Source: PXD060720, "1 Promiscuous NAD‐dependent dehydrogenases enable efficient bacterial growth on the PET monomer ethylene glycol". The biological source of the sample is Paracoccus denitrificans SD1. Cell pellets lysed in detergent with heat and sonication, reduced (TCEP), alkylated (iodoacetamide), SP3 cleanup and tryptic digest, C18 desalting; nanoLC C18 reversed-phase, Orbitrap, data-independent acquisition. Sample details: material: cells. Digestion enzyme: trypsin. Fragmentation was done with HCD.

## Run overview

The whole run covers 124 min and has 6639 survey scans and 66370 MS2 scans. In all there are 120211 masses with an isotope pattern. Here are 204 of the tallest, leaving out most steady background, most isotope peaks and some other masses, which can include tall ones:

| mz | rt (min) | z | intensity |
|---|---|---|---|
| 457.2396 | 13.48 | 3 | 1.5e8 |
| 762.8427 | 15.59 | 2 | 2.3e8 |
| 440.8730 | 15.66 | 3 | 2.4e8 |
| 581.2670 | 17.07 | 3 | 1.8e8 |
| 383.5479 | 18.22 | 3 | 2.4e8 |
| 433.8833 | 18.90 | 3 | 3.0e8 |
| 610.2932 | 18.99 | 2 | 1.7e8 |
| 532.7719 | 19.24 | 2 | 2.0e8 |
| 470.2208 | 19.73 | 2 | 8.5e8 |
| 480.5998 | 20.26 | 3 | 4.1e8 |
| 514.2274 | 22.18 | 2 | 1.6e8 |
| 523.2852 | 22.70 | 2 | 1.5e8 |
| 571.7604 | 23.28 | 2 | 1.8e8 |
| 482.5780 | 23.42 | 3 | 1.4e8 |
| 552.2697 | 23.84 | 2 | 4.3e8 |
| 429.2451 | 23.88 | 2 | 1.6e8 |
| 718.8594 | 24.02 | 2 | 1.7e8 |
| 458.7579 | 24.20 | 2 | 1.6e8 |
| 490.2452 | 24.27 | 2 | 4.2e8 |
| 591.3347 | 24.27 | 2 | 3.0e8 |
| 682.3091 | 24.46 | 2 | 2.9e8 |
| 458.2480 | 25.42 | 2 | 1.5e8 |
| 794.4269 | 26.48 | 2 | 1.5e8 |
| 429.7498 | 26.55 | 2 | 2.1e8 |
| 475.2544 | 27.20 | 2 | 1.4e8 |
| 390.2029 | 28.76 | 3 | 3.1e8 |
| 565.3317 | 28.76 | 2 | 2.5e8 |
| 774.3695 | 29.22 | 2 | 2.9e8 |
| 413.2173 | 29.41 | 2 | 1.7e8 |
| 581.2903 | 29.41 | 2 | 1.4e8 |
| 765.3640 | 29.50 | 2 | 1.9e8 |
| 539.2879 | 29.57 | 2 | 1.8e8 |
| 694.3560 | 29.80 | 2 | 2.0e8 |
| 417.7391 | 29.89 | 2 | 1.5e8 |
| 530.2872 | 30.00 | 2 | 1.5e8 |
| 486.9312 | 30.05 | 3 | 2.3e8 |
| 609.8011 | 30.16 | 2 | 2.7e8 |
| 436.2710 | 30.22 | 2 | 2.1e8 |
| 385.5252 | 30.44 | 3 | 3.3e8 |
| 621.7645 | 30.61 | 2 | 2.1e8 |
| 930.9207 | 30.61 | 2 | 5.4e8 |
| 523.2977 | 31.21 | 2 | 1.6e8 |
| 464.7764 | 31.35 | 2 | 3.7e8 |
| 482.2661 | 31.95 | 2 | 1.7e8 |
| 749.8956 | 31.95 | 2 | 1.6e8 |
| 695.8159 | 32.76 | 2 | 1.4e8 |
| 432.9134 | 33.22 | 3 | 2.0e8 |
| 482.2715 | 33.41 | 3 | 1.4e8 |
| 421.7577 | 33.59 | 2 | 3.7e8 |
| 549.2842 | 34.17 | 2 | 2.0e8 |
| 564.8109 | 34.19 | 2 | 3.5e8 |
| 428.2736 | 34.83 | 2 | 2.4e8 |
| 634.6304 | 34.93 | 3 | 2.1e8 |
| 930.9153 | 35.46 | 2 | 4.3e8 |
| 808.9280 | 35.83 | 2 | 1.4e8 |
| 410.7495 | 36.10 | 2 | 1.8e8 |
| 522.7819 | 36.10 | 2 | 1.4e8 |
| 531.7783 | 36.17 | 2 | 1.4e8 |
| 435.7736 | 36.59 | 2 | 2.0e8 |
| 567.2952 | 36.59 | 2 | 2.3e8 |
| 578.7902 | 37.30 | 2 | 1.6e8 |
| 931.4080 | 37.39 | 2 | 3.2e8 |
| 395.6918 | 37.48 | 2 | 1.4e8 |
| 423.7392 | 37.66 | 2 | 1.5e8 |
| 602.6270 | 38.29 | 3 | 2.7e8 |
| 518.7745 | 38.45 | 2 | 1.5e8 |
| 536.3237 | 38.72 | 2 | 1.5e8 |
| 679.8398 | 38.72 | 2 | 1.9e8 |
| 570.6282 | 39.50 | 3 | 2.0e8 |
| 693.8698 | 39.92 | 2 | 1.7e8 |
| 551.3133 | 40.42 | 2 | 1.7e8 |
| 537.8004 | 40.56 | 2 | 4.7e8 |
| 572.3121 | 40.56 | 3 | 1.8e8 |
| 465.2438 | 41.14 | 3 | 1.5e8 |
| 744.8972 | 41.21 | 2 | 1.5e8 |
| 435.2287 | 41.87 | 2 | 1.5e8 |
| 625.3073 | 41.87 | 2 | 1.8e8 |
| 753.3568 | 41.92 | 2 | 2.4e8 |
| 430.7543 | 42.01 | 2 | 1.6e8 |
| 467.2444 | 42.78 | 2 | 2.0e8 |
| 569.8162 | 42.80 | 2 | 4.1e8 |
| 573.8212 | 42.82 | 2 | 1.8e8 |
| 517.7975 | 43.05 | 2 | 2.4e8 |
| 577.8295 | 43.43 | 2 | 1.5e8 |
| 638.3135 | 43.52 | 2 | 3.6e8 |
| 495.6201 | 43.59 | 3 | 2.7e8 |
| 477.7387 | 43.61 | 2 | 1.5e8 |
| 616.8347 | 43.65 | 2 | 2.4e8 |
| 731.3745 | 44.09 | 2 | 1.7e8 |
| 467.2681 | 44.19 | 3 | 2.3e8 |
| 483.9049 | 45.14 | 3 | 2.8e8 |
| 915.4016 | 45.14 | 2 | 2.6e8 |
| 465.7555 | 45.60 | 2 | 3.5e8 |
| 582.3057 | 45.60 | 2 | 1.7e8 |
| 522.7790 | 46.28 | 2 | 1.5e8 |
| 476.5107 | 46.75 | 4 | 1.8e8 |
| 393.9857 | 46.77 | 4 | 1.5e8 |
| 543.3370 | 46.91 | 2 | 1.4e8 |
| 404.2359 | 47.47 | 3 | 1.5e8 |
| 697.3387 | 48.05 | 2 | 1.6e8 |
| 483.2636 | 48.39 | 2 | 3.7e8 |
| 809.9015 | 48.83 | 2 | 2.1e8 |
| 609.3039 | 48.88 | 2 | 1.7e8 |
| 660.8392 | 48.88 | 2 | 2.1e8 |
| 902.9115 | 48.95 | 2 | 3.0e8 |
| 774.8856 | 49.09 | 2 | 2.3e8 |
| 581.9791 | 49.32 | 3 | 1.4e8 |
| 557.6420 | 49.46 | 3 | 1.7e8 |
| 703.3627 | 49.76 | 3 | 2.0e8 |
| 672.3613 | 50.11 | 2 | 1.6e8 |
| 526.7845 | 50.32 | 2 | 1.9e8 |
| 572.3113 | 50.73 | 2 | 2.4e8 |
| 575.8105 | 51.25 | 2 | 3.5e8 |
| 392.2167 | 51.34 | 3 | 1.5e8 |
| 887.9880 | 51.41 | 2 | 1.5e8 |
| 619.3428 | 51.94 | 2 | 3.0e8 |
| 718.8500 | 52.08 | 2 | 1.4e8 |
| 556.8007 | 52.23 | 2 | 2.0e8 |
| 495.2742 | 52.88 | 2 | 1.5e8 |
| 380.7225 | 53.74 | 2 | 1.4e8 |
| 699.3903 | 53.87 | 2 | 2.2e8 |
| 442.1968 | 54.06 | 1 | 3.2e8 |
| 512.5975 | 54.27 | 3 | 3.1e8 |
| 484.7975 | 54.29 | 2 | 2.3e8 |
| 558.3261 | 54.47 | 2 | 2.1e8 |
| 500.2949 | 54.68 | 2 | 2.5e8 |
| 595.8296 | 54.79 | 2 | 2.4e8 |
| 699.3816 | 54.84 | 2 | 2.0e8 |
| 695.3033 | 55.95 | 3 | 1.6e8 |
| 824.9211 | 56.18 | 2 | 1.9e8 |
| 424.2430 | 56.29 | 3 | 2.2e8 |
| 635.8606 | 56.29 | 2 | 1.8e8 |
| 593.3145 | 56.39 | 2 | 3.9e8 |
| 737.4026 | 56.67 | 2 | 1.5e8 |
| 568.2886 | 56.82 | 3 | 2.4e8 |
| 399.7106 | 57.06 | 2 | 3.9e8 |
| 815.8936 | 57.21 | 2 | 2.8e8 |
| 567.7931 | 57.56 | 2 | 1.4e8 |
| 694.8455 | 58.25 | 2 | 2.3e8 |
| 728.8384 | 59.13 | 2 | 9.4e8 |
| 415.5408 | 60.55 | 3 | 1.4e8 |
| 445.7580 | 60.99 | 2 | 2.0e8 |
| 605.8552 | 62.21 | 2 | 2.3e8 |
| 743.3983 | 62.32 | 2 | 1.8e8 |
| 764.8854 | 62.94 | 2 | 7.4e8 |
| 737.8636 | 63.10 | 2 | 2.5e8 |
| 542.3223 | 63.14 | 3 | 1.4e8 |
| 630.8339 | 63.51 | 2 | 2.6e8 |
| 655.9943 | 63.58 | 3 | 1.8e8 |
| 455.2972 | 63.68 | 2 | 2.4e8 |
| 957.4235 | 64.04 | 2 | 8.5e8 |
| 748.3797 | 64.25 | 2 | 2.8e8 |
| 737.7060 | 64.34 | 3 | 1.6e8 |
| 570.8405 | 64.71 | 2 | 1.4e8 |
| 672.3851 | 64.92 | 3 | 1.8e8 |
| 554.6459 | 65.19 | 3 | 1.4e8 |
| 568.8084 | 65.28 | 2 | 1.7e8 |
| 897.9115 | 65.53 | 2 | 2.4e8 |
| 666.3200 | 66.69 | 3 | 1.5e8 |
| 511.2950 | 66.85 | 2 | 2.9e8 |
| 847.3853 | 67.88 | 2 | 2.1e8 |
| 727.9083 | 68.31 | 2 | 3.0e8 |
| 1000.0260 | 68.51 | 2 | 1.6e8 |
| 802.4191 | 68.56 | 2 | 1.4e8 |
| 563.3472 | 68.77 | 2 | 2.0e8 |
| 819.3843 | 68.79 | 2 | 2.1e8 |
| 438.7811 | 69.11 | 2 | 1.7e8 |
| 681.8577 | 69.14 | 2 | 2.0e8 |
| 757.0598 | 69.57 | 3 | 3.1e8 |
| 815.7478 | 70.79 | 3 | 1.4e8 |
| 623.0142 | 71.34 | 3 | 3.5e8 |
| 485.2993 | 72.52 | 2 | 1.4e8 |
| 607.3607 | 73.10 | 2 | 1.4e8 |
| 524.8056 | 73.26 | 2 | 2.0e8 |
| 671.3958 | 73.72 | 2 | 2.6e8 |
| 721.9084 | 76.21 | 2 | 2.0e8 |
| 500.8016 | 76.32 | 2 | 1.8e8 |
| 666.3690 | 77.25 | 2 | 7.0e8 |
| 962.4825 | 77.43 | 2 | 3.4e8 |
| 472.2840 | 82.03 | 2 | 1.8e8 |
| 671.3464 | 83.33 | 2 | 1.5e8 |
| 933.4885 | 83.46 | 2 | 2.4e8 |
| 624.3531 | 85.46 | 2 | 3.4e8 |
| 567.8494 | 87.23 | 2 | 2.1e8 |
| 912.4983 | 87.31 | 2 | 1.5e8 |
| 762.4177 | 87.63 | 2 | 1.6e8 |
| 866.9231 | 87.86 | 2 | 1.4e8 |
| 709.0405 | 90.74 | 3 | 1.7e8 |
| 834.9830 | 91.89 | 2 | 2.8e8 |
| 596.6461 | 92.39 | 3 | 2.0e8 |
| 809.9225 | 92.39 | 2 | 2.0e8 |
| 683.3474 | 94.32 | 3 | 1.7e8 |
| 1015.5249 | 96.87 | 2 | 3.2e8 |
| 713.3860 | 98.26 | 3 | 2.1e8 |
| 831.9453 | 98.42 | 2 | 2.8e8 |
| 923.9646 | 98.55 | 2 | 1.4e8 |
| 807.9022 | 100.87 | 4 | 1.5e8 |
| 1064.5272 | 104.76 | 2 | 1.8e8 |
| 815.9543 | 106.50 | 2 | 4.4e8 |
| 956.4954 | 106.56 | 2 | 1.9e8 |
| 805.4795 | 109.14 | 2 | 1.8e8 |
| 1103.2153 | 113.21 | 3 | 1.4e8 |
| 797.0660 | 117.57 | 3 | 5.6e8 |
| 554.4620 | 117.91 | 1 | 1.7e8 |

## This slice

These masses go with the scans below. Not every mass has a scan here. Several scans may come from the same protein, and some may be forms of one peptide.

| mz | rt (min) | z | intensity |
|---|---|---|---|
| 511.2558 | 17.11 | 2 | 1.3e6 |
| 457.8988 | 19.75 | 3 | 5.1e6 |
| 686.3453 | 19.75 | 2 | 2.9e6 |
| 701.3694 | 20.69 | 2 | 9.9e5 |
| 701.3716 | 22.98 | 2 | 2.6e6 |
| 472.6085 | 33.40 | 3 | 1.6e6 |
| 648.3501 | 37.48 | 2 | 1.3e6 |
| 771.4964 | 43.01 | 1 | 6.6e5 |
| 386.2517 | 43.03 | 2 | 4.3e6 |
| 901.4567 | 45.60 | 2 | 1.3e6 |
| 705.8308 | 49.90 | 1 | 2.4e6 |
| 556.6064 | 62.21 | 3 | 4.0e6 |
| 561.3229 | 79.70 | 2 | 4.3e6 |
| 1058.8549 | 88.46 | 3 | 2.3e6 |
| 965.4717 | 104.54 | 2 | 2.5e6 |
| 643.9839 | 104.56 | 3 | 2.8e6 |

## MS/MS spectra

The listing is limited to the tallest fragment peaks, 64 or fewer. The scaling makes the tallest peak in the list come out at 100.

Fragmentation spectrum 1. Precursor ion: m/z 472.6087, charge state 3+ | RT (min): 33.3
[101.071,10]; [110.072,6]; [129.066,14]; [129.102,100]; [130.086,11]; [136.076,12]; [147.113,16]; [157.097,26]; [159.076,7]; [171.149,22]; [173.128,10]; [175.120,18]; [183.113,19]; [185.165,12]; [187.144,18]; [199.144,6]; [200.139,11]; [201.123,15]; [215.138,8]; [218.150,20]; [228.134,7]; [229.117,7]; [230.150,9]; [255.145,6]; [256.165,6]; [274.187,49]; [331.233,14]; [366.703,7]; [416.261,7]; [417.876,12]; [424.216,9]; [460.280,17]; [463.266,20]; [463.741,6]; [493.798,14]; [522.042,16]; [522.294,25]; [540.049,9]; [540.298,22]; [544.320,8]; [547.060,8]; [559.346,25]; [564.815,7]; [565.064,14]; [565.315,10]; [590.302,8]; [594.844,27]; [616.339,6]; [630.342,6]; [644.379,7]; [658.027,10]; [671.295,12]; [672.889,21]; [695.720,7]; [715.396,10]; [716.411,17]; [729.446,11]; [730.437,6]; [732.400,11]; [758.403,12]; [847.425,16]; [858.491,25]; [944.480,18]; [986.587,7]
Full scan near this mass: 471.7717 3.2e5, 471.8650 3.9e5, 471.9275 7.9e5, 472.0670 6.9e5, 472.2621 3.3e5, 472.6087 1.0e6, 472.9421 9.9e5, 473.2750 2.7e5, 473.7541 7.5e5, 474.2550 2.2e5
Fragment matches: 147.113: y1 +K; 187.144: y3++ +LL; 559.346: y5 +GE; 159.076: b2 +TG; 758.403: b8; 129.102: y1-H2O; 130.086: y1-NH3
Putative IDs:
- TGEGTAKLVGELLK, probability 0.75
- none of these, probability 0.25
From: Phosphate acyltransferase (plsX, A1B363), if the peptide is right

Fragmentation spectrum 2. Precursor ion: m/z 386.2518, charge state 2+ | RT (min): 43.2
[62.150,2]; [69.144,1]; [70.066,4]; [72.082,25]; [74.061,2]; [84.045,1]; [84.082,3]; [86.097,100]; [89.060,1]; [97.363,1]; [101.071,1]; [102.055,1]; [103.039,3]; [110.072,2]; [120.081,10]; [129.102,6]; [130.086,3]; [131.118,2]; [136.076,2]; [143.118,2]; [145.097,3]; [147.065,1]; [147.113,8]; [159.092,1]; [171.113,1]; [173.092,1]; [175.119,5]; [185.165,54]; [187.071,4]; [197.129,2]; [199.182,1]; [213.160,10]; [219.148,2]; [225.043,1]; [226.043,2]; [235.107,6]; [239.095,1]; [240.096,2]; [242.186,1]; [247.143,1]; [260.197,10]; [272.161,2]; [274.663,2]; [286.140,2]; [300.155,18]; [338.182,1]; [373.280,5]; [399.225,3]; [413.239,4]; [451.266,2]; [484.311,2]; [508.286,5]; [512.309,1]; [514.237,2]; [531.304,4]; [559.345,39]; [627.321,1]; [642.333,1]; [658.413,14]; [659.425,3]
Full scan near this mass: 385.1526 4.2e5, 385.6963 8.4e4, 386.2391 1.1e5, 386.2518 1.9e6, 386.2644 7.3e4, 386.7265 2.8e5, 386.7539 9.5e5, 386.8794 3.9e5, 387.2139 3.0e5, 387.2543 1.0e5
Fragment matches: 147.113: y1 +K; 260.197: y2 +L; 373.280: y3 +L; 559.345: y5 +GE; 658.413: y6 +V; 213.160: b2 +LV; 399.225: b4 +GE; 512.309: b5 +L; 129.102: y1-H2O; 130.086: y1-NH3; 484.311: y4-H2O; 185.165: a2; 242.186: a3; 187.071: internal GE; 286.140: internal VGE; 300.155: internal GEL; 413.239: internal GELL; 72.082: immonium V; 84.045: immonium E-H2O; 84.082: immonium K-NH3; 86.097: immonium L/I; 102.055: immonium E
Putative IDs:
- LVGELLK, probability 0.99
From: Phosphate acyltransferase (plsX, A1B363)

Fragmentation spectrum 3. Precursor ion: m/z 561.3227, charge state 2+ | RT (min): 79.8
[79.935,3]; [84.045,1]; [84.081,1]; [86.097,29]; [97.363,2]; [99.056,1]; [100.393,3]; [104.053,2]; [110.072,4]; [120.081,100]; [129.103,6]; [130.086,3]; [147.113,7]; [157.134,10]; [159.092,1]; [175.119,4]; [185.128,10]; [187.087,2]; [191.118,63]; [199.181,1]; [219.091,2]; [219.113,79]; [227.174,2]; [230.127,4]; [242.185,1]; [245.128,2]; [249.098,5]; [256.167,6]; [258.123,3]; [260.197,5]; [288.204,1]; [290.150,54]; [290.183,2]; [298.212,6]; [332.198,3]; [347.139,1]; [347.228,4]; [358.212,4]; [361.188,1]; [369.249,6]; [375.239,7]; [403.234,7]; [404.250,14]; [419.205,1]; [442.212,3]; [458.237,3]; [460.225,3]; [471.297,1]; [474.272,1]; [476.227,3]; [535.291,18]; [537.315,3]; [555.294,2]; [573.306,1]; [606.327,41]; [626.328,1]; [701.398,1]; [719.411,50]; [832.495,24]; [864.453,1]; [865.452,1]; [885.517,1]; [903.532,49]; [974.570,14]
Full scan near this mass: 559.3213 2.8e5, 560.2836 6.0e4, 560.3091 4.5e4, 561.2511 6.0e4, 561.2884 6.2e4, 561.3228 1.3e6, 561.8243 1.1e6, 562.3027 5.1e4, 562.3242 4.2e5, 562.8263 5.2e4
Fragment matches: 147.113: y1 +K; 260.197: y2 +L; 347.228: y3 +S; 404.250: y4 +G; 535.291: y5 +M; 606.327: y6 +A; 719.411: y7 +L; 832.495: y8 +L; 903.532: y9 +A; 974.570: y10 +A; 219.113: b2 +FA; 290.150: b3 +A; 403.234: b4 +L; 129.103: y1-H2O; 130.086: y1-NH3; 242.185: y2-H2O; 701.398: y7-H2O; 885.517: y9-H2O; 191.118: a2; 375.239: a4; 157.134: internal AL-CO; 185.128: internal AL; 199.181: internal LL-CO; 227.174: internal LL; 256.167: internal AAL; 298.212: internal ALL; 347.139: internal AMGS; 369.249: internal AALL; 84.081: immonium K-NH3; 86.097: immonium L/I; 104.053: immonium M; 120.081: immonium F
Putative IDs:
- FAALLAMGSLK, probability 0.99
From: Phosphate acyltransferase (plsX, A1B363)

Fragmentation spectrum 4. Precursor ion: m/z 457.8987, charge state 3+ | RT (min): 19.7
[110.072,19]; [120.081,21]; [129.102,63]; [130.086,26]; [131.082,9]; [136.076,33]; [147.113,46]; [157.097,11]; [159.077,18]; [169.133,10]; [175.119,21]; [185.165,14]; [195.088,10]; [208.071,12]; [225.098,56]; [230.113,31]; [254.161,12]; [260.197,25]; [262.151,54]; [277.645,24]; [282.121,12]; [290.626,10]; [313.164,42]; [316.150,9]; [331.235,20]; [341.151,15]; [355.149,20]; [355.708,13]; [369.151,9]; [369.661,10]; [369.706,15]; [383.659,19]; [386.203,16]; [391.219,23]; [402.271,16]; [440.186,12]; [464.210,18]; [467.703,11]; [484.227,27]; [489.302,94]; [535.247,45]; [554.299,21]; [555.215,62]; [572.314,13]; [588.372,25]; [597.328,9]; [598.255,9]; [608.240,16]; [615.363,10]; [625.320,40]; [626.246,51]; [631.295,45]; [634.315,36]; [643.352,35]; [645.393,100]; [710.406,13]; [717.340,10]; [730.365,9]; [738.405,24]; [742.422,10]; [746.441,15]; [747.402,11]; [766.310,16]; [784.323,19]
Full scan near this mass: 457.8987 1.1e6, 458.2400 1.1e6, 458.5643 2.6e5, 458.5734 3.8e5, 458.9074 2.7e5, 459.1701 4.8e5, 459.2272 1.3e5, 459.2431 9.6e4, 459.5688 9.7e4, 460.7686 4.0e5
Fragment matches: 147.113: y1 +K; 260.197: y2 +I; 331.235: y3 +A; 402.271: y4 +A; 489.302: y5 +S; 588.372: y6 +V; 645.393: y7 +G; 746.441: y8 +T; 225.098: b2 +SH; 282.121: b3 +G; 369.151: b4 +S; 440.186: b5 +A; 555.215: b6 +D; 626.246: b7 +A; 784.323: b9 +TG; 129.102: y1-H2O; 130.086: y1-NH3; 634.315: y14-NH3++; 608.240: b7-H2O; 355.149: b8-H2O++; 766.310: b9-H2O; 383.659: b9-H2O++; 598.255: a7; 131.082: internal SA-CO; 157.097: internal GV; 159.077: internal SA; 195.088: internal HG; 230.113: internal ATG; 110.072: immonium H
Putative IDs:
- SHGSADATGVSAAIK, probability 0.99
From: Phosphate acyltransferase (plsX, A1B363)
Likely also present: RPHYAIVASDSR/3 at m/z 457.91, with 175.119: y1; 254.161: b2; 262.151: y2; 391.219: b3; 464.210: y4; 535.247: y5; 625.320: b5; 738.405: b6; 747.402: y7

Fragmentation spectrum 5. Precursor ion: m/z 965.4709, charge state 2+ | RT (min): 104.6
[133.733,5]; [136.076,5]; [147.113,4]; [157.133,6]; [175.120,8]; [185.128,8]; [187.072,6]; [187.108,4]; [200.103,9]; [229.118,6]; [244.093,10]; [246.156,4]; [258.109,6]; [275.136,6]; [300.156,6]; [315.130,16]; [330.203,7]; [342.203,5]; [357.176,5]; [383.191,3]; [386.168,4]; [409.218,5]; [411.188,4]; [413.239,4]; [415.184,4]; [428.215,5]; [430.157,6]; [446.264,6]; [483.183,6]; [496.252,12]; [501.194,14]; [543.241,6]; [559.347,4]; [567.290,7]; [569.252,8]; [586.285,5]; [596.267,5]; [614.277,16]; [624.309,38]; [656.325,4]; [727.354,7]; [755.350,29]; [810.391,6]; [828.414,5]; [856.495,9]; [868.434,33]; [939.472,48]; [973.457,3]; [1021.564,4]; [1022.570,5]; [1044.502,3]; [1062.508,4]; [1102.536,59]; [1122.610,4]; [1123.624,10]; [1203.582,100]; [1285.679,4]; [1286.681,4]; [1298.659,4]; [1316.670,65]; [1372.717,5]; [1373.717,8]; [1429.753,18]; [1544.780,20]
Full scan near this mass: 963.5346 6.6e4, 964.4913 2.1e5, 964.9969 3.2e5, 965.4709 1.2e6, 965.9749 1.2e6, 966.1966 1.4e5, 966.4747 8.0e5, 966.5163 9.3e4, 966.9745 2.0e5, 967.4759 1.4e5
Fragment matches: 175.120: y1 +R; 246.156: y2 +A; 409.218: y3 +Y; 496.252: y4 +S; 567.290: y5 +A; 624.309: y6 +G; 755.350: y7 +M; 868.434: y8 +L; 939.472: y9 +A; 1102.536: y10 +Y; 1203.582: y11 +T; 1316.670: y12 +L; 1429.753: y13 +L; 1544.780: y14 +D; 187.072: b2 +AD; 258.109: b3 +A; 386.168: b4 +Q; 501.194: b5 +D; 614.277: b6 +L; 828.414: b8 +LT; 1062.508: b10 +YA; 1298.659: y12-H2O; 483.183: b5-H2O; 596.267: b6-H2O; 973.457: b9-H2O; 1044.502: b10-H2O; 586.285: a6; 157.133: internal AL-CO; 185.128: internal AL; 200.103: internal AQ; 229.118: internal DL; 244.093: internal QD; 315.130: internal DAQ; 342.203: internal DLL; 357.176: internal QDL; 428.215: internal AQDL; 430.157: internal DAQD; 136.076: immonium Y
Putative IDs:
- ADAQDLLTYALMGASYAR, probability 0.99
From: Phosphate acyltransferase (plsX, A1B363)

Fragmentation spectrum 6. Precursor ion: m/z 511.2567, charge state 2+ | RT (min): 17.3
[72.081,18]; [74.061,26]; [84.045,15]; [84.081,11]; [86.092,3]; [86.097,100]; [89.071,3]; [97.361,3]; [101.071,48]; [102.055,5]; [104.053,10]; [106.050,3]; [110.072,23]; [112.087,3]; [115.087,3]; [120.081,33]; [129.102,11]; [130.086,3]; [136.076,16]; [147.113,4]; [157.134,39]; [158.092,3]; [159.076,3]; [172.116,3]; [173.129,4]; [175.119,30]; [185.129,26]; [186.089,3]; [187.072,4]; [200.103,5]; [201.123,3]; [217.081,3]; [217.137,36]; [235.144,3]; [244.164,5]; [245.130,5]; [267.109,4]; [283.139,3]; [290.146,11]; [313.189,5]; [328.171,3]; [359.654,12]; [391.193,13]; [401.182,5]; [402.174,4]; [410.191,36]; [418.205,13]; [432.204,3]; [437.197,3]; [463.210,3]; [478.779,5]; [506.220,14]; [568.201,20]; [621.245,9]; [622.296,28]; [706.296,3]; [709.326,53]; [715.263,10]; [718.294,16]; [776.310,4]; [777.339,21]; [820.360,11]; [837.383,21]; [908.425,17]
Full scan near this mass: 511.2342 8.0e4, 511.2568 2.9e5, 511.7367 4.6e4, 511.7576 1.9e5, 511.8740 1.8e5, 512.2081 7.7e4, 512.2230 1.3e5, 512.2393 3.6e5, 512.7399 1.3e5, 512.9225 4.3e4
Fragment matches: 175.119: y1 +R; 290.146: y2 +D; 418.205: y3 +Q; 283.139: y4++ +F; 622.296: y5 +G; 709.326: y6 +S; 837.383: y7 +Q; 908.425: y8 +A; 185.129: b2 +LA; 313.189: b3 +Q; 158.092: y1-NH3; 401.182: y3-NH3; 820.360: y7-NH3; 410.191: y7-H2O++; 157.134: a2; 200.103: internal AQ; 84.045: immonium Q-NH3; 86.097: immonium L/I; 101.071: immonium Q; 112.087: immonium R-NH3; 120.081: immonium F
Putative IDs:
- LAQSGFQDR, probability 0.99
From: Phosphate acyltransferase (plsX, A1B363)
Likely also present: HEDADFTPDDSER/3 at m/z 511.87, with 267.109: b2; 391.193: y3; 506.220: y4; 568.201: b5; 621.245: y5

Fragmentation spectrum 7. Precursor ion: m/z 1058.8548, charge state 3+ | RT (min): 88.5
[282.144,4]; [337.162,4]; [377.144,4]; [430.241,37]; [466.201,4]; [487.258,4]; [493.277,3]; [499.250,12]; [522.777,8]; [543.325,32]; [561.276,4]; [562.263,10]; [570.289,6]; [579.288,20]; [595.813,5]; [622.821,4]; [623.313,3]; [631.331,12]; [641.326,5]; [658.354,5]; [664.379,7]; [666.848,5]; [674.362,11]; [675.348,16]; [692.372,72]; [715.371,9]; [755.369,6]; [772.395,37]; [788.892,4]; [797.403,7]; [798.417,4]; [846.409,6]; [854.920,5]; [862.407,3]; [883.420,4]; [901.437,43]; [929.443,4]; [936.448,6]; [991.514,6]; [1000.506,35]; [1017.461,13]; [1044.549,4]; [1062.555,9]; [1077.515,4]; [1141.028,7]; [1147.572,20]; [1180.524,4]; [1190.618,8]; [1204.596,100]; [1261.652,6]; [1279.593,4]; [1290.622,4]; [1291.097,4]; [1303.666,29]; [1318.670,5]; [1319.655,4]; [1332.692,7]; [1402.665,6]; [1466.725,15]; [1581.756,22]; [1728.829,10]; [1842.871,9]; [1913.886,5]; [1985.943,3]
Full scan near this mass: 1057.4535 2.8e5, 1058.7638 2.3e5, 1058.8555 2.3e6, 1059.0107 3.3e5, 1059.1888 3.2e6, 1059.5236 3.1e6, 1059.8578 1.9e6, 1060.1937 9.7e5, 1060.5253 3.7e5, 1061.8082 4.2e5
Fragment matches: 430.241: y4; 543.325: y5 +L; 658.354: y6 +D; 715.371: y7 +G; 772.395: y8 +G; 901.437: y9 +E; 1000.506: y10 +V; 1147.572: y11 +F; 1204.596: y12 +G; 1303.666: y13 +V; 1466.725: y14 +Y; 1581.756: y15 +D; 1728.829: y16 +F; 1842.871: y17 +N; 1913.886: y18 +A; 337.162: b3 +QAH; 466.201: b4 +E; 579.288: b5 +L; 692.372: b6 +I; 991.514: b9 +PTT; 1062.555: b10 +A; 1190.618: b11 +Q; 595.813: b11++; 1261.652: b12 +A; 631.331: b12++; 1332.692: b13 +A; 666.848: b13++; 797.403: b15++ +NF; 854.920: b16++ +D; 936.448: b17++ +Y; 641.326: y6-NH3; 755.369: y8-NH3; 883.420: y9-H2O; 561.276: b5-H2O; 562.263: b5-NH3; 674.362: b6-H2O; 675.348: b6-NH3; 487.258: b9-H2O++; 1044.549: b10-H2O; 522.777: b10-H2O++; 622.821: b12-NH3++; 788.892: b15-NH3++; 846.409: b16-NH3++; 664.379: a6; 377.144: internal NFD; 493.277: internal HELI; 499.250: internal PTTAQ; 570.289: internal PTTAQA
Putative IDs:
- QAHELIPTTAQAANFDYVGFVEGGDLPSAR, probability 0.99
From: Phosphate acyltransferase (plsX, A1B363)

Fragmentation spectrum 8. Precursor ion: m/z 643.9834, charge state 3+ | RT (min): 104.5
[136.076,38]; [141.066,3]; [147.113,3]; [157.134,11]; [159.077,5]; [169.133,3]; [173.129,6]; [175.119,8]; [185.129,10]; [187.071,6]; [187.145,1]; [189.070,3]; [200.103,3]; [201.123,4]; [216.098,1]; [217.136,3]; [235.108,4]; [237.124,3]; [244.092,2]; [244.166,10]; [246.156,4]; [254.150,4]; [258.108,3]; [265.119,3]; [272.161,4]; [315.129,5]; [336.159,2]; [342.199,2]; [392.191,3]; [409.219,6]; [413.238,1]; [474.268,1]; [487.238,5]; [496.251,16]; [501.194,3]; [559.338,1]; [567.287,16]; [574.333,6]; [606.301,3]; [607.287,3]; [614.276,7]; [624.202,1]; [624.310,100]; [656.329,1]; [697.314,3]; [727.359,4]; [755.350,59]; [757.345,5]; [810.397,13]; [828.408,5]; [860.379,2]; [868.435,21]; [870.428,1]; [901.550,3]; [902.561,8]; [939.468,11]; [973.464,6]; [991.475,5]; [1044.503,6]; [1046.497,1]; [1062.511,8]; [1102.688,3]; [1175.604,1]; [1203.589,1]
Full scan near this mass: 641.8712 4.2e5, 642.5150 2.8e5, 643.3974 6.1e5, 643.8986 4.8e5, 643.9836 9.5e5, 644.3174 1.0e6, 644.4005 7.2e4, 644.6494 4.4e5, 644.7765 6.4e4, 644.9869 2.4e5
The same neutral mass as scan 5, at another charge and at about the same time. The peaks in common include that scan's y3, y4, y5, y6, y7, y8, y9 and y11.
Fragment matches: 175.119: y1 +R; 246.156: y2 +A; 409.219: y3 +Y; 496.251: y4 +S; 567.287: y5 +A; 624.310: y6 +G; 755.350: y7 +M; 868.435: y8 +L; 939.468: y9 +A; 1203.589: y11 +TY; 187.071: b2 +AD; 258.108: b3 +A; 501.194: b5 +QD; 614.276: b6 +L; 727.359: b7 +L; 828.408: b8 +T; 991.475: b9 +Y; 1062.511: b10 +A; 1175.604: b11 +L; 392.191: y3-NH3; 606.301: y6-H2O; 607.287: y6-NH3; 810.397: b8-H2O; 973.464: b9-H2O; 1044.503: b10-H2O; 159.077: a2; 157.134: internal AL-CO; 185.129: internal AL; 189.070: internal MG; 200.103: internal AQ; 216.098: internal GAS; 235.108: internal YA; 237.124: internal TY-CO; 244.092: internal QD; 265.119: internal TY; 315.129: internal DAQ; 342.199: internal DLL; 136.076: immonium Y
Putative IDs:
- ADAQDLLTYALMGASYAR, probability 0.99
From: Phosphate acyltransferase (plsX, A1B363)

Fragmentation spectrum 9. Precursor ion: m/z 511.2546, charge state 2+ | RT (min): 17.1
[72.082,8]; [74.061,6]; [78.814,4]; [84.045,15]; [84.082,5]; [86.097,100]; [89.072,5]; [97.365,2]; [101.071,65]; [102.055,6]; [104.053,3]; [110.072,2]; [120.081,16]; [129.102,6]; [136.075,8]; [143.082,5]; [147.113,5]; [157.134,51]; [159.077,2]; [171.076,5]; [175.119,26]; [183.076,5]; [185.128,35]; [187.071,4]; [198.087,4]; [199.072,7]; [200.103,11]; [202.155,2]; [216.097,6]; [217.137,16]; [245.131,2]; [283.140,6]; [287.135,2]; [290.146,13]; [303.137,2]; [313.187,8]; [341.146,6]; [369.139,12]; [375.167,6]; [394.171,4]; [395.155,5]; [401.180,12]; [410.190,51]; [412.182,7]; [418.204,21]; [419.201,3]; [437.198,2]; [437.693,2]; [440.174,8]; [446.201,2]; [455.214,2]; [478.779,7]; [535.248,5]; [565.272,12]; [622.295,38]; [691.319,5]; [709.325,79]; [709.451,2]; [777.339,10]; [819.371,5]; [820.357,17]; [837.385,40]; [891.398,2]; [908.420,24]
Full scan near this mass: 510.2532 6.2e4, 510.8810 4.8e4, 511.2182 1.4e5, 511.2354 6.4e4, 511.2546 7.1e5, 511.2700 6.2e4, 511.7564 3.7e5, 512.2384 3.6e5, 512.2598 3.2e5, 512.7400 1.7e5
Same precursor as scan 6 and at about the same time. The peaks in common include that scan's y1, y2, y3, y4++, y5, y6, y7 and y8.
Fragment matches: 175.119: y1 +R; 290.146: y2 +D; 418.204: y3 +Q; 565.272: y4 +F; 283.140: y4++; 622.295: y5 +G; 709.325: y6 +S; 837.385: y7 +Q; 908.420: y8 +A; 185.128: b2 +LA; 313.187: b3 +Q; 401.180: y3-NH3; 303.137: y5-NH3++; 691.319: y6-H2O; 819.371: y7-H2O; 820.357: y7-NH3; 410.190: y7-H2O++; 891.398: y8-NH3; 446.201: y8-NH3++; 157.134: a2; 198.087: internal QS-H2O; 200.103: internal AQ; 216.097: internal QS; 287.135: internal AQS; 84.045: immonium Q-NH3; 86.097: immonium L/I; 101.071: immonium Q; 120.081: immonium F
Putative IDs:
- LAQSGFQDR, probability 0.99
From: Phosphate acyltransferase (plsX, A1B363)

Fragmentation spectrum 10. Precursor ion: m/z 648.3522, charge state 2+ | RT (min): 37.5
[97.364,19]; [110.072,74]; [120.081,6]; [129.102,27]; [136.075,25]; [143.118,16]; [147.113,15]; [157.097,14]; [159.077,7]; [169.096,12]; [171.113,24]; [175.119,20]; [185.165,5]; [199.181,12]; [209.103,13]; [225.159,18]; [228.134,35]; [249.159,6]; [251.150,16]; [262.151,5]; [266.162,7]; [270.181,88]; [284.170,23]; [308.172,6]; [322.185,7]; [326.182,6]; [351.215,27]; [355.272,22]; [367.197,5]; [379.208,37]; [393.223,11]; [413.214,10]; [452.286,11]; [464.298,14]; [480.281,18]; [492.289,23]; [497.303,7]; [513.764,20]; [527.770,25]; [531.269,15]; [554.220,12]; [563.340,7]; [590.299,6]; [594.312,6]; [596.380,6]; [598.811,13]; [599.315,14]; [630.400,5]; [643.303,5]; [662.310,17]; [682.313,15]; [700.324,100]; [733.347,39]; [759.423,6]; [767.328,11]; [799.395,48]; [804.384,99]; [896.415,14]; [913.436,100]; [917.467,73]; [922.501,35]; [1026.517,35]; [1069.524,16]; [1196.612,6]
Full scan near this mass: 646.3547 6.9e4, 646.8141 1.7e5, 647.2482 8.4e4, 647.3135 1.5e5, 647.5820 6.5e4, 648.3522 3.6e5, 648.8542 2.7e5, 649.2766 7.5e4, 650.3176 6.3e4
Fragment matches: 147.113: y1 +K; 284.170: y2 +H; 413.214: y3 +E; 643.303: y5 +TE; 700.324: y6 +G; 799.395: y7 +V; 913.436: y8 +N; 1026.517: y9 +L; 513.764: y9++; 1196.612: y11 +GL; 598.811: y11++; 157.097: b2 +VG; 270.181: b3 +L; 497.303: b5 +LN; 596.380: b6 +V; 266.162: y2-H2O; 682.313: y6-H2O; 896.415: y8-NH3; 590.299: y11-NH3++; 480.281: b5-NH3; 129.102: a2; 143.118: internal GL-CO; 159.077: internal GT; 171.113: internal GL; 228.134: internal LN; 110.072: immonium H; 599.315: y11++ iso1
Putative IDs:
- VGLLNVGTEEHK, probability 0.99
From: Phosphate acyltransferase (plsX, A1B363)

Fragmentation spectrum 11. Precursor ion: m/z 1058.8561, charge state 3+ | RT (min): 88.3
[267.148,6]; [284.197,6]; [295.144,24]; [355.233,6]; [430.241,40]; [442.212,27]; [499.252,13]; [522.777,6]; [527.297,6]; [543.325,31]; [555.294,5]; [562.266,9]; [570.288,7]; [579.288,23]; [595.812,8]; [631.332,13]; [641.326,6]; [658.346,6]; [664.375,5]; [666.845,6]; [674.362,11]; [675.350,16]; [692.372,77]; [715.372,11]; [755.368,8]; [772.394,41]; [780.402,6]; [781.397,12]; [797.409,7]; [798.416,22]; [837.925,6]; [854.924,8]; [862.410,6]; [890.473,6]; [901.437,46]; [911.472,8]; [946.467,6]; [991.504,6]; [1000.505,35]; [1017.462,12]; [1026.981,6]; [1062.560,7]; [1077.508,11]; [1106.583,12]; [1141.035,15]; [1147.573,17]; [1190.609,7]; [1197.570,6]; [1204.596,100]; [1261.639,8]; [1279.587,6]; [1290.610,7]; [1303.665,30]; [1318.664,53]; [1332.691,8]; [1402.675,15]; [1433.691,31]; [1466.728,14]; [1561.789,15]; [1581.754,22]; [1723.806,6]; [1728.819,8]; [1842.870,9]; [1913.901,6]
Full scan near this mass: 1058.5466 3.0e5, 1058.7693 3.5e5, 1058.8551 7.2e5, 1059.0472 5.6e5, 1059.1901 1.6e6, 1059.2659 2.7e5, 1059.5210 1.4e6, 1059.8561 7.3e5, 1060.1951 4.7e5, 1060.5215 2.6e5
Same precursor as scan 7 and at about the same time. Recurring here: scan 7's y11, y12, y13, y14, y15, y16, y17 and y18.
Fragment matches: 430.241: y4; 543.325: y5 +L; 658.346: y6 +D; 715.372: y7 +G; 772.394: y8 +G; 901.437: y9 +E; 1000.505: y10 +V; 1147.573: y11 +F; 1204.596: y12 +G; 1303.665: y13 +V; 1466.728: y14 +Y; 1581.754: y15 +D; 1728.819: y16 +F; 1842.870: y17 +N; 1913.901: y18 +A; 579.288: b5; 692.372: b6 +I; 890.473: b8 +PT; 1062.560: b10 +TA; 1190.609: b11 +Q; 595.812: b11++; 631.332: b12++ +A; 1332.691: b13 +A; 666.845: b13++; 797.409: b15++ +NF; 854.924: b16++ +D; 641.326: y6-NH3; 755.368: y8-NH3; 442.212: y9-H2O++; 562.266: b5-NH3; 674.362: b6-H2O; 675.350: b6-NH3; 522.777: b10-H2O++; 664.375: a6; 499.252: internal PTTAQ; 570.288: internal PTTAQA
Putative IDs:
- QAHELIPTTAQAANFDYVGFVEGGDLPSAR, probability 0.99
From: Phosphate acyltransferase (plsX, A1B363)
Likely also present: FFFIKDPDGYEIEVLQR/2 at m/z 1058.54, with 295.144: b2; 555.294: b4; 798.416: b6; 1106.583: y9; 1318.664: y11; 1433.691: y12; 1561.789: y13

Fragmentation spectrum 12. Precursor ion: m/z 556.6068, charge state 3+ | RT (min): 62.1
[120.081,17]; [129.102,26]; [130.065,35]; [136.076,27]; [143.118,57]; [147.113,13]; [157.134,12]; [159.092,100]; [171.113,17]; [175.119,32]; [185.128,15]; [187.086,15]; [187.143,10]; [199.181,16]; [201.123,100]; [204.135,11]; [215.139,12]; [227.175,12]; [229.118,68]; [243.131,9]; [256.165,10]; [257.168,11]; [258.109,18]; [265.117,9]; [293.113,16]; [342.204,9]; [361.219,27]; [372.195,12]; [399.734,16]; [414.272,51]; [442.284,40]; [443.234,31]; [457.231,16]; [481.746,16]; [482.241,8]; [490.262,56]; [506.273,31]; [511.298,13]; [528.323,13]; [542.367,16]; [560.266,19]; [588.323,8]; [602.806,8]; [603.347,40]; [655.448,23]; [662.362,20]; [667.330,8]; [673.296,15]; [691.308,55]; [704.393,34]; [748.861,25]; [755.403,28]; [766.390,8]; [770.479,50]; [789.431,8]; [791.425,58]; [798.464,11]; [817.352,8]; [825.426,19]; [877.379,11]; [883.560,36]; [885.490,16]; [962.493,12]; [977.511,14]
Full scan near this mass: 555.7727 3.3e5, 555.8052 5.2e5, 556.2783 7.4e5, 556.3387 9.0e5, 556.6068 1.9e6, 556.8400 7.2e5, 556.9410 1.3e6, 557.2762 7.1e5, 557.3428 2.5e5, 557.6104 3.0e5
Fragment matches: 175.119: y1 +R; 361.219: y3 +SV; 490.262: y4 +E; 603.347: y5 +L; 704.393: y6 +T; 791.425: y7 +S; 977.511: y8 +W; 560.266: b6; 691.308: b7 +M; 877.379: b8 +W; 673.296: b7-H2O; 159.092: immonium W
Putative IDs:
- KGEGTSMWSTLESVR, probability 0.99
From: Phosphate acyltransferase (plsX, A1B363)

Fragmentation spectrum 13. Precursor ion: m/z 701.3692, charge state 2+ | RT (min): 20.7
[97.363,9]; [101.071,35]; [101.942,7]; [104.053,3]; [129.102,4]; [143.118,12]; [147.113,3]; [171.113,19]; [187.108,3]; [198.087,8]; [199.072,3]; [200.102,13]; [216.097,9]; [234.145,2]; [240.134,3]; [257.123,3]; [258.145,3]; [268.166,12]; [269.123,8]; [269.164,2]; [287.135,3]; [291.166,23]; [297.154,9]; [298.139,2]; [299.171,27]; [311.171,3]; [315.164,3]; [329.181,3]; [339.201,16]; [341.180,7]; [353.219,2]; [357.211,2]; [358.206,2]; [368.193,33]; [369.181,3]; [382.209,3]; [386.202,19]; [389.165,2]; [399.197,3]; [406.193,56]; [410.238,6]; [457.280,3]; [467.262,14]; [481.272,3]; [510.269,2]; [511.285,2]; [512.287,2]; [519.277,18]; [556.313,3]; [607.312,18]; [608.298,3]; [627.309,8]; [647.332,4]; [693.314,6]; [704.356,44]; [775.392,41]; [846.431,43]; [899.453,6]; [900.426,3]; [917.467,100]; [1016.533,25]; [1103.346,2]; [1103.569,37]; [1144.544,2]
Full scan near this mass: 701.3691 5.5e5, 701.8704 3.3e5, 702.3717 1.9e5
Fragment matches: 147.113: y1 +K; 234.145: y2 +S; 291.166: y3 +G; 406.193: y4 +N[+0.9840]; 519.277: y5 +I; 647.332: y6 +Q; 704.356: y7 +G; 775.392: y8 +A; 846.431: y9 +A; 917.467: y10 +A; 1016.533: y11 +V; 1103.569: y12 +S; 171.113: b2 +VA; 299.171: b3 +Q; 386.202: b4 +S; 556.313: b6 +VA; 129.102: y1-H2O; 389.165: y4-NH3; 899.453: y10-H2O; 607.312: y13-H2O++; 368.193: b4-H2O; 369.181: b4-NH3; 467.262: b5-H2O; 143.118: a2; 358.206: a4; 187.108: internal SV; 198.087: internal QS-H2O; 200.102: internal AQ; 216.097: internal QS; 240.134: internal SVA-H2O; 257.123: internal AGQ; 258.145: internal SVA; 269.123: internal AQS-H2O; 287.135: internal AQS; 297.154: internal QSV-H2O; 315.164: internal QSV; 329.181: internal SVAA; 101.071: immonium Q
Putative IDs:
- VAQSVAAAGQIN[+0.9840]GSK, probability 0.99
From: Phosphate acyltransferase (plsX, A1B363)

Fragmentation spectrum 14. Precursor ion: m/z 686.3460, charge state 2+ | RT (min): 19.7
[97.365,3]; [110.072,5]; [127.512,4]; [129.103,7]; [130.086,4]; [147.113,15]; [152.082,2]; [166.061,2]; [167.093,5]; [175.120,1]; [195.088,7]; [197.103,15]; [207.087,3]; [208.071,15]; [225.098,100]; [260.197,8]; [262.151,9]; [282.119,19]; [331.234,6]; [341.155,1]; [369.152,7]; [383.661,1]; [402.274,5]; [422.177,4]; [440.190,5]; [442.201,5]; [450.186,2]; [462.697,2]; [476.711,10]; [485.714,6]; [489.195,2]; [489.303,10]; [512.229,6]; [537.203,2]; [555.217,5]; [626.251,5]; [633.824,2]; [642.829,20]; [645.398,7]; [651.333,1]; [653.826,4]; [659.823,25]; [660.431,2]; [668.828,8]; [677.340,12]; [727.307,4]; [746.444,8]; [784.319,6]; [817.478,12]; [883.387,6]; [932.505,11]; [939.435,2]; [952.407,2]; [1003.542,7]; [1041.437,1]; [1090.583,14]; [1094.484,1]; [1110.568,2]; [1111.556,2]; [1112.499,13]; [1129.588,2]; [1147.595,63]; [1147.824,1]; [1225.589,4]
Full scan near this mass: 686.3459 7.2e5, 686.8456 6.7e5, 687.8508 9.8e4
Same neutral mass as scan 4, at another charge and at about the same time. Shared peaks include scan 4's b9, y1, y2, y3, y4, y5, y7 and y8.
Fragment matches: 147.113: y1 +K; 260.197: y2 +I; 331.234: y3 +A; 402.274: y4 +A; 489.303: y5 +S; 645.398: y7 +GV; 746.444: y8 +T; 817.478: y9 +A; 932.505: y10 +D; 1003.542: y11 +A; 1090.583: y12 +S; 1147.595: y13 +G; 642.829: y14++ +H; 225.098: b2 +SH; 282.119: b3 +G; 369.152: b4 +S; 440.190: b5 +A; 555.217: b6 +D; 626.251: b7 +A; 727.307: b8 +T; 784.319: b9 +G; 883.387: b10 +V; 442.201: b10++; 485.714: b11++ +S; 1112.499: b13 +AA; 1225.589: b14 +I; 129.103: y1-H2O; 130.086: y1-NH3; 1129.588: y13-H2O; 633.824: y14-H2O++; 207.087: b2-H2O; 422.177: b5-H2O; 537.203: b6-H2O; 383.661: b9-H2O++; 952.407: b11-H2O; 476.711: b11-H2O++; 512.229: b12-H2O++; 1094.484: b13-H2O; 197.103: a2; 341.155: a4; 677.340: parent-H2O++; 167.093: internal HG-CO; 195.088: internal HG; 110.072: immonium H
Putative IDs:
- SHGSADATGVSAAIK, probability 0.99
From: Phosphate acyltransferase (plsX, A1B363)

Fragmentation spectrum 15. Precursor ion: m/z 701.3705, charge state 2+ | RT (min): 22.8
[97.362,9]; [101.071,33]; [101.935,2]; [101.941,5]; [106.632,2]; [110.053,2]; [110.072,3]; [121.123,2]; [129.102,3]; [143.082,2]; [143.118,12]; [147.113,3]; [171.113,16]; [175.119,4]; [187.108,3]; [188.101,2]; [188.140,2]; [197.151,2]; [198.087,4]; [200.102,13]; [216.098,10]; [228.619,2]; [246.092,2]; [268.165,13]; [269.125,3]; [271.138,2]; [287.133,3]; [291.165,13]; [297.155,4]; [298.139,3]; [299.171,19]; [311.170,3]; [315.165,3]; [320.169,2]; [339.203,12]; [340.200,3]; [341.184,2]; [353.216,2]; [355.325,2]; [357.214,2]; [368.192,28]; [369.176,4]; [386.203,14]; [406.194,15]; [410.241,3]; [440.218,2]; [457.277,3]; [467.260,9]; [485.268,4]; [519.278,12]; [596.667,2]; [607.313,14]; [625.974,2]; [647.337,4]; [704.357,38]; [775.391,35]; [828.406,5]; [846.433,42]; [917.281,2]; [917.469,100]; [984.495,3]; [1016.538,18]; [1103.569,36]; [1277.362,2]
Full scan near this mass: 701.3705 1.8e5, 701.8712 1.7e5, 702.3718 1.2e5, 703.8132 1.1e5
The same precursor as scan 13, but 2 min later. The peaks in common include that scan's y5, y6, y7, y8, y9, y10, y11 and y12.
Fragment matches: 147.113: y1 +K; 291.165: y3 +GS; 406.194: y4 +N[+0.9840]; 519.278: y5 +I; 647.337: y6 +Q; 704.357: y7 +G; 775.391: y8 +A; 846.433: y9 +A; 917.469: y10 +A; 1016.538: y11 +V; 1103.569: y12 +S; 171.113: b2 +VA; 299.171: b3 +Q; 386.203: b4 +S; 485.268: b5 +V; 129.102: y1-H2O; 607.313: y13-H2O++; 368.192: b4-H2O; 369.176: b4-NH3; 467.260: b5-H2O; 143.118: a2; 457.277: a5; 143.082: internal AA; 187.108: internal SV; 188.101: internal QS-CO; 198.087: internal QS-H2O; 200.102: internal AQ; 216.098: internal QS; 269.125: internal AQS-H2O; 271.138: internal AAAG; 287.133: internal AQS; 297.155: internal QSV-H2O; 315.165: internal QSV; 101.071: immonium Q
Putative IDs:
- VAQSVAAAGQIN[+0.9840]GSK, probability 0.99
From: Phosphate acyltransferase (plsX, A1B363)

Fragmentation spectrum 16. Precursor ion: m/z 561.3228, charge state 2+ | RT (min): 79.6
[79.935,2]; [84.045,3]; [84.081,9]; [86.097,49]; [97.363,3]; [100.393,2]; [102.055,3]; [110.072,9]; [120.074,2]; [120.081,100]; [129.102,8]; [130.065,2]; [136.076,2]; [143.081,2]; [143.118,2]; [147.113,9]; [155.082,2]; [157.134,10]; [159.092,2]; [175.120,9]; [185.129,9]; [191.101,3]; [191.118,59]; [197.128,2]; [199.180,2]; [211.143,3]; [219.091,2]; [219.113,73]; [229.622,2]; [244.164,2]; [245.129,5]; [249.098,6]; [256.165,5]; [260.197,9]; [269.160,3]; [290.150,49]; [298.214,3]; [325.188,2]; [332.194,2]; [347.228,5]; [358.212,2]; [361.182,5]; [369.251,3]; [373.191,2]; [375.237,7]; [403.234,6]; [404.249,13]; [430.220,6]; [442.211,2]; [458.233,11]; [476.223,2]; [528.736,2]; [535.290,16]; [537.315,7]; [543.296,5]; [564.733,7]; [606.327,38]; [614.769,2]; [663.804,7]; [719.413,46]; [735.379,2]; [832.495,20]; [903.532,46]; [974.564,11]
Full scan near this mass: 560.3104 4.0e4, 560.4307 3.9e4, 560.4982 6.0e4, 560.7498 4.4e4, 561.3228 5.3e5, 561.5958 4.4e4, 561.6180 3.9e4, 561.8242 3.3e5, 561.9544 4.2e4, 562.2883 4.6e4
The same precursor as scan 3 and at about the same time. Recurring here: scan 3's y3, y4, y5, y6, y7, y8, y9 and y10.
Fragment matches: 147.113: y1 +K; 260.197: y2 +L; 347.228: y3 +S; 404.249: y4 +G; 535.290: y5 +M; 606.327: y6 +A; 719.413: y7 +L; 832.495: y8 +L; 903.532: y9 +A; 974.564: y10 +A; 219.113: b2 +FA; 290.150: b3 +A; 403.234: b4 +L; 129.102: y1-H2O; 191.118: a2; 375.237: a4; 143.081: internal AA; 157.134: internal AL-CO; 185.129: internal AL; 256.165: internal AAL; 298.214: internal ALL; 369.251: internal AALL; 373.191: internal LAMG; 84.081: immonium K-NH3; 86.097: immonium L/I; 120.081: immonium F
Putative IDs:
- FAALLAMGSLK, probability 0.99
From: Phosphate acyltransferase (plsX, A1B363)

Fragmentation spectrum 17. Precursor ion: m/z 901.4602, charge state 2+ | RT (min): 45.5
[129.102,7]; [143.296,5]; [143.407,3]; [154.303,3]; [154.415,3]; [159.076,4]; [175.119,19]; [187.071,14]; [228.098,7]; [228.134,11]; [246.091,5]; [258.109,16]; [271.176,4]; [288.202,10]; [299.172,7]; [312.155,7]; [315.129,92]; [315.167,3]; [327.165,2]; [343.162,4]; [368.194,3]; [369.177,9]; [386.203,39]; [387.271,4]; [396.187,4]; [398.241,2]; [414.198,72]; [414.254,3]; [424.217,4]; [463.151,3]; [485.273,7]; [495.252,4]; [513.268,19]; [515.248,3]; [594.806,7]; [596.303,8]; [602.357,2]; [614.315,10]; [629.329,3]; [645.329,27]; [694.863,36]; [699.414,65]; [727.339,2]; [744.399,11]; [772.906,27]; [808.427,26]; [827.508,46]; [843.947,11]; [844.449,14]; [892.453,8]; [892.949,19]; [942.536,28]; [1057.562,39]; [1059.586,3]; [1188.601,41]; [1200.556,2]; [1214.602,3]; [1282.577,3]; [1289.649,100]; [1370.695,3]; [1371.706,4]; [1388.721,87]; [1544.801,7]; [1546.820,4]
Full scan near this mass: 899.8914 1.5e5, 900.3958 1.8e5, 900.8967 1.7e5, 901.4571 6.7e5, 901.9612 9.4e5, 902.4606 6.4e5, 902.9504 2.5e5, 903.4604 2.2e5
Fragment matches: 175.119: y1 +R; 288.202: y2 +L; 387.271: y3 +V; 602.357: y5 +SQ; 699.414: y6 +P; 827.508: y7 +K; 942.536: y8 +D; 1057.562: y9 +D; 1188.601: y10 +M; 594.806: y10++; 1289.649: y11 +T; 645.329: y11++; 1388.721: y12 +V; 694.863: y12++; 744.399: y13++ +V; 1544.801: y14 +G; 772.906: y14++; 808.427: y15++ +A; 843.947: y16++ +A; 187.071: b2 +DA; 258.109: b3 +A; 315.129: b4 +G; 414.198: b5 +V; 513.268: b6 +V; 614.315: b7 +T; 1200.556: b12; 271.176: y2-NH3; 1370.695: y12-H2O; 396.187: b5-H2O; 495.252: b6-H2O; 596.303: b7-H2O; 727.339: b8-H2O; 159.076: a2; 386.203: a5; 485.273: a6; 892.453: parent-H2O++; 892.949: parent-NH3++; 228.134: internal QV; 299.172: internal AAGV; 315.167: internal SQV; 463.151: internal TMDD; 844.449: y16++ iso1; 1371.706: y12-H2O iso1
Putative IDs:
- DAAGVVTMDDKPSQVLR, probability 0.99
From: Phosphate acyltransferase (plsX, A1B363)

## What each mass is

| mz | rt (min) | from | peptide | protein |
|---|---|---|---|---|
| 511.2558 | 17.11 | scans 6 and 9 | LAQSGFQDR | plsX |
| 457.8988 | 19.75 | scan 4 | SHGSADATGVSAAIK | plsX |
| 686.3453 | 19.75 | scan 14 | SHGSADATGVSAAIK | plsX |
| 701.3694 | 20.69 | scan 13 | VAQSVAAAGQIN[+0.9840]GSK | plsX |
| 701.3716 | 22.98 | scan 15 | VAQSVAAAGQIN[+0.9840]GSK | plsX |
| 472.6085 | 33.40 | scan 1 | TGEGTAKLVGELLK (uncertain) | plsX, if the peptide is right |
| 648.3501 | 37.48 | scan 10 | VGLLNVGTEEHK | plsX |
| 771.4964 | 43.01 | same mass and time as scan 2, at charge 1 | LVGELLK | plsX |
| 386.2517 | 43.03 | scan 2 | LVGELLK | plsX |
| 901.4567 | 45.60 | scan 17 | DAAGVVTMDDKPSQVLR | plsX |
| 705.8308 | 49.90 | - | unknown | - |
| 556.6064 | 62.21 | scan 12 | KGEGTSMWSTLESVR | plsX |
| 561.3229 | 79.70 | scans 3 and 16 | FAALLAMGSLK | plsX |
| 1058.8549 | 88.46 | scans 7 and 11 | QAHELIPTTAQAANFDYVGFVEGGDLPSAR | plsX |
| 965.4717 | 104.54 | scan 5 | ADAQDLLTYALMGASYAR | plsX |
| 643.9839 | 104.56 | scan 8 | ADAQDLLTYALMGASYAR | plsX |

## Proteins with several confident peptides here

- Scans 2, 3, 4, 5, 6, 7, 8, 9, 10, 11, 12, 13, 14, 15, 16 and 17: 10 peptides of Phosphate acyltransferase (plsX, A1B363). These scans cover residues 78-109, 168-185, 195-206, 213-242, 266-272, 283-293, 319-333, 338-346 and 351-365 of its 370 residues. Scan 1 may belong here too.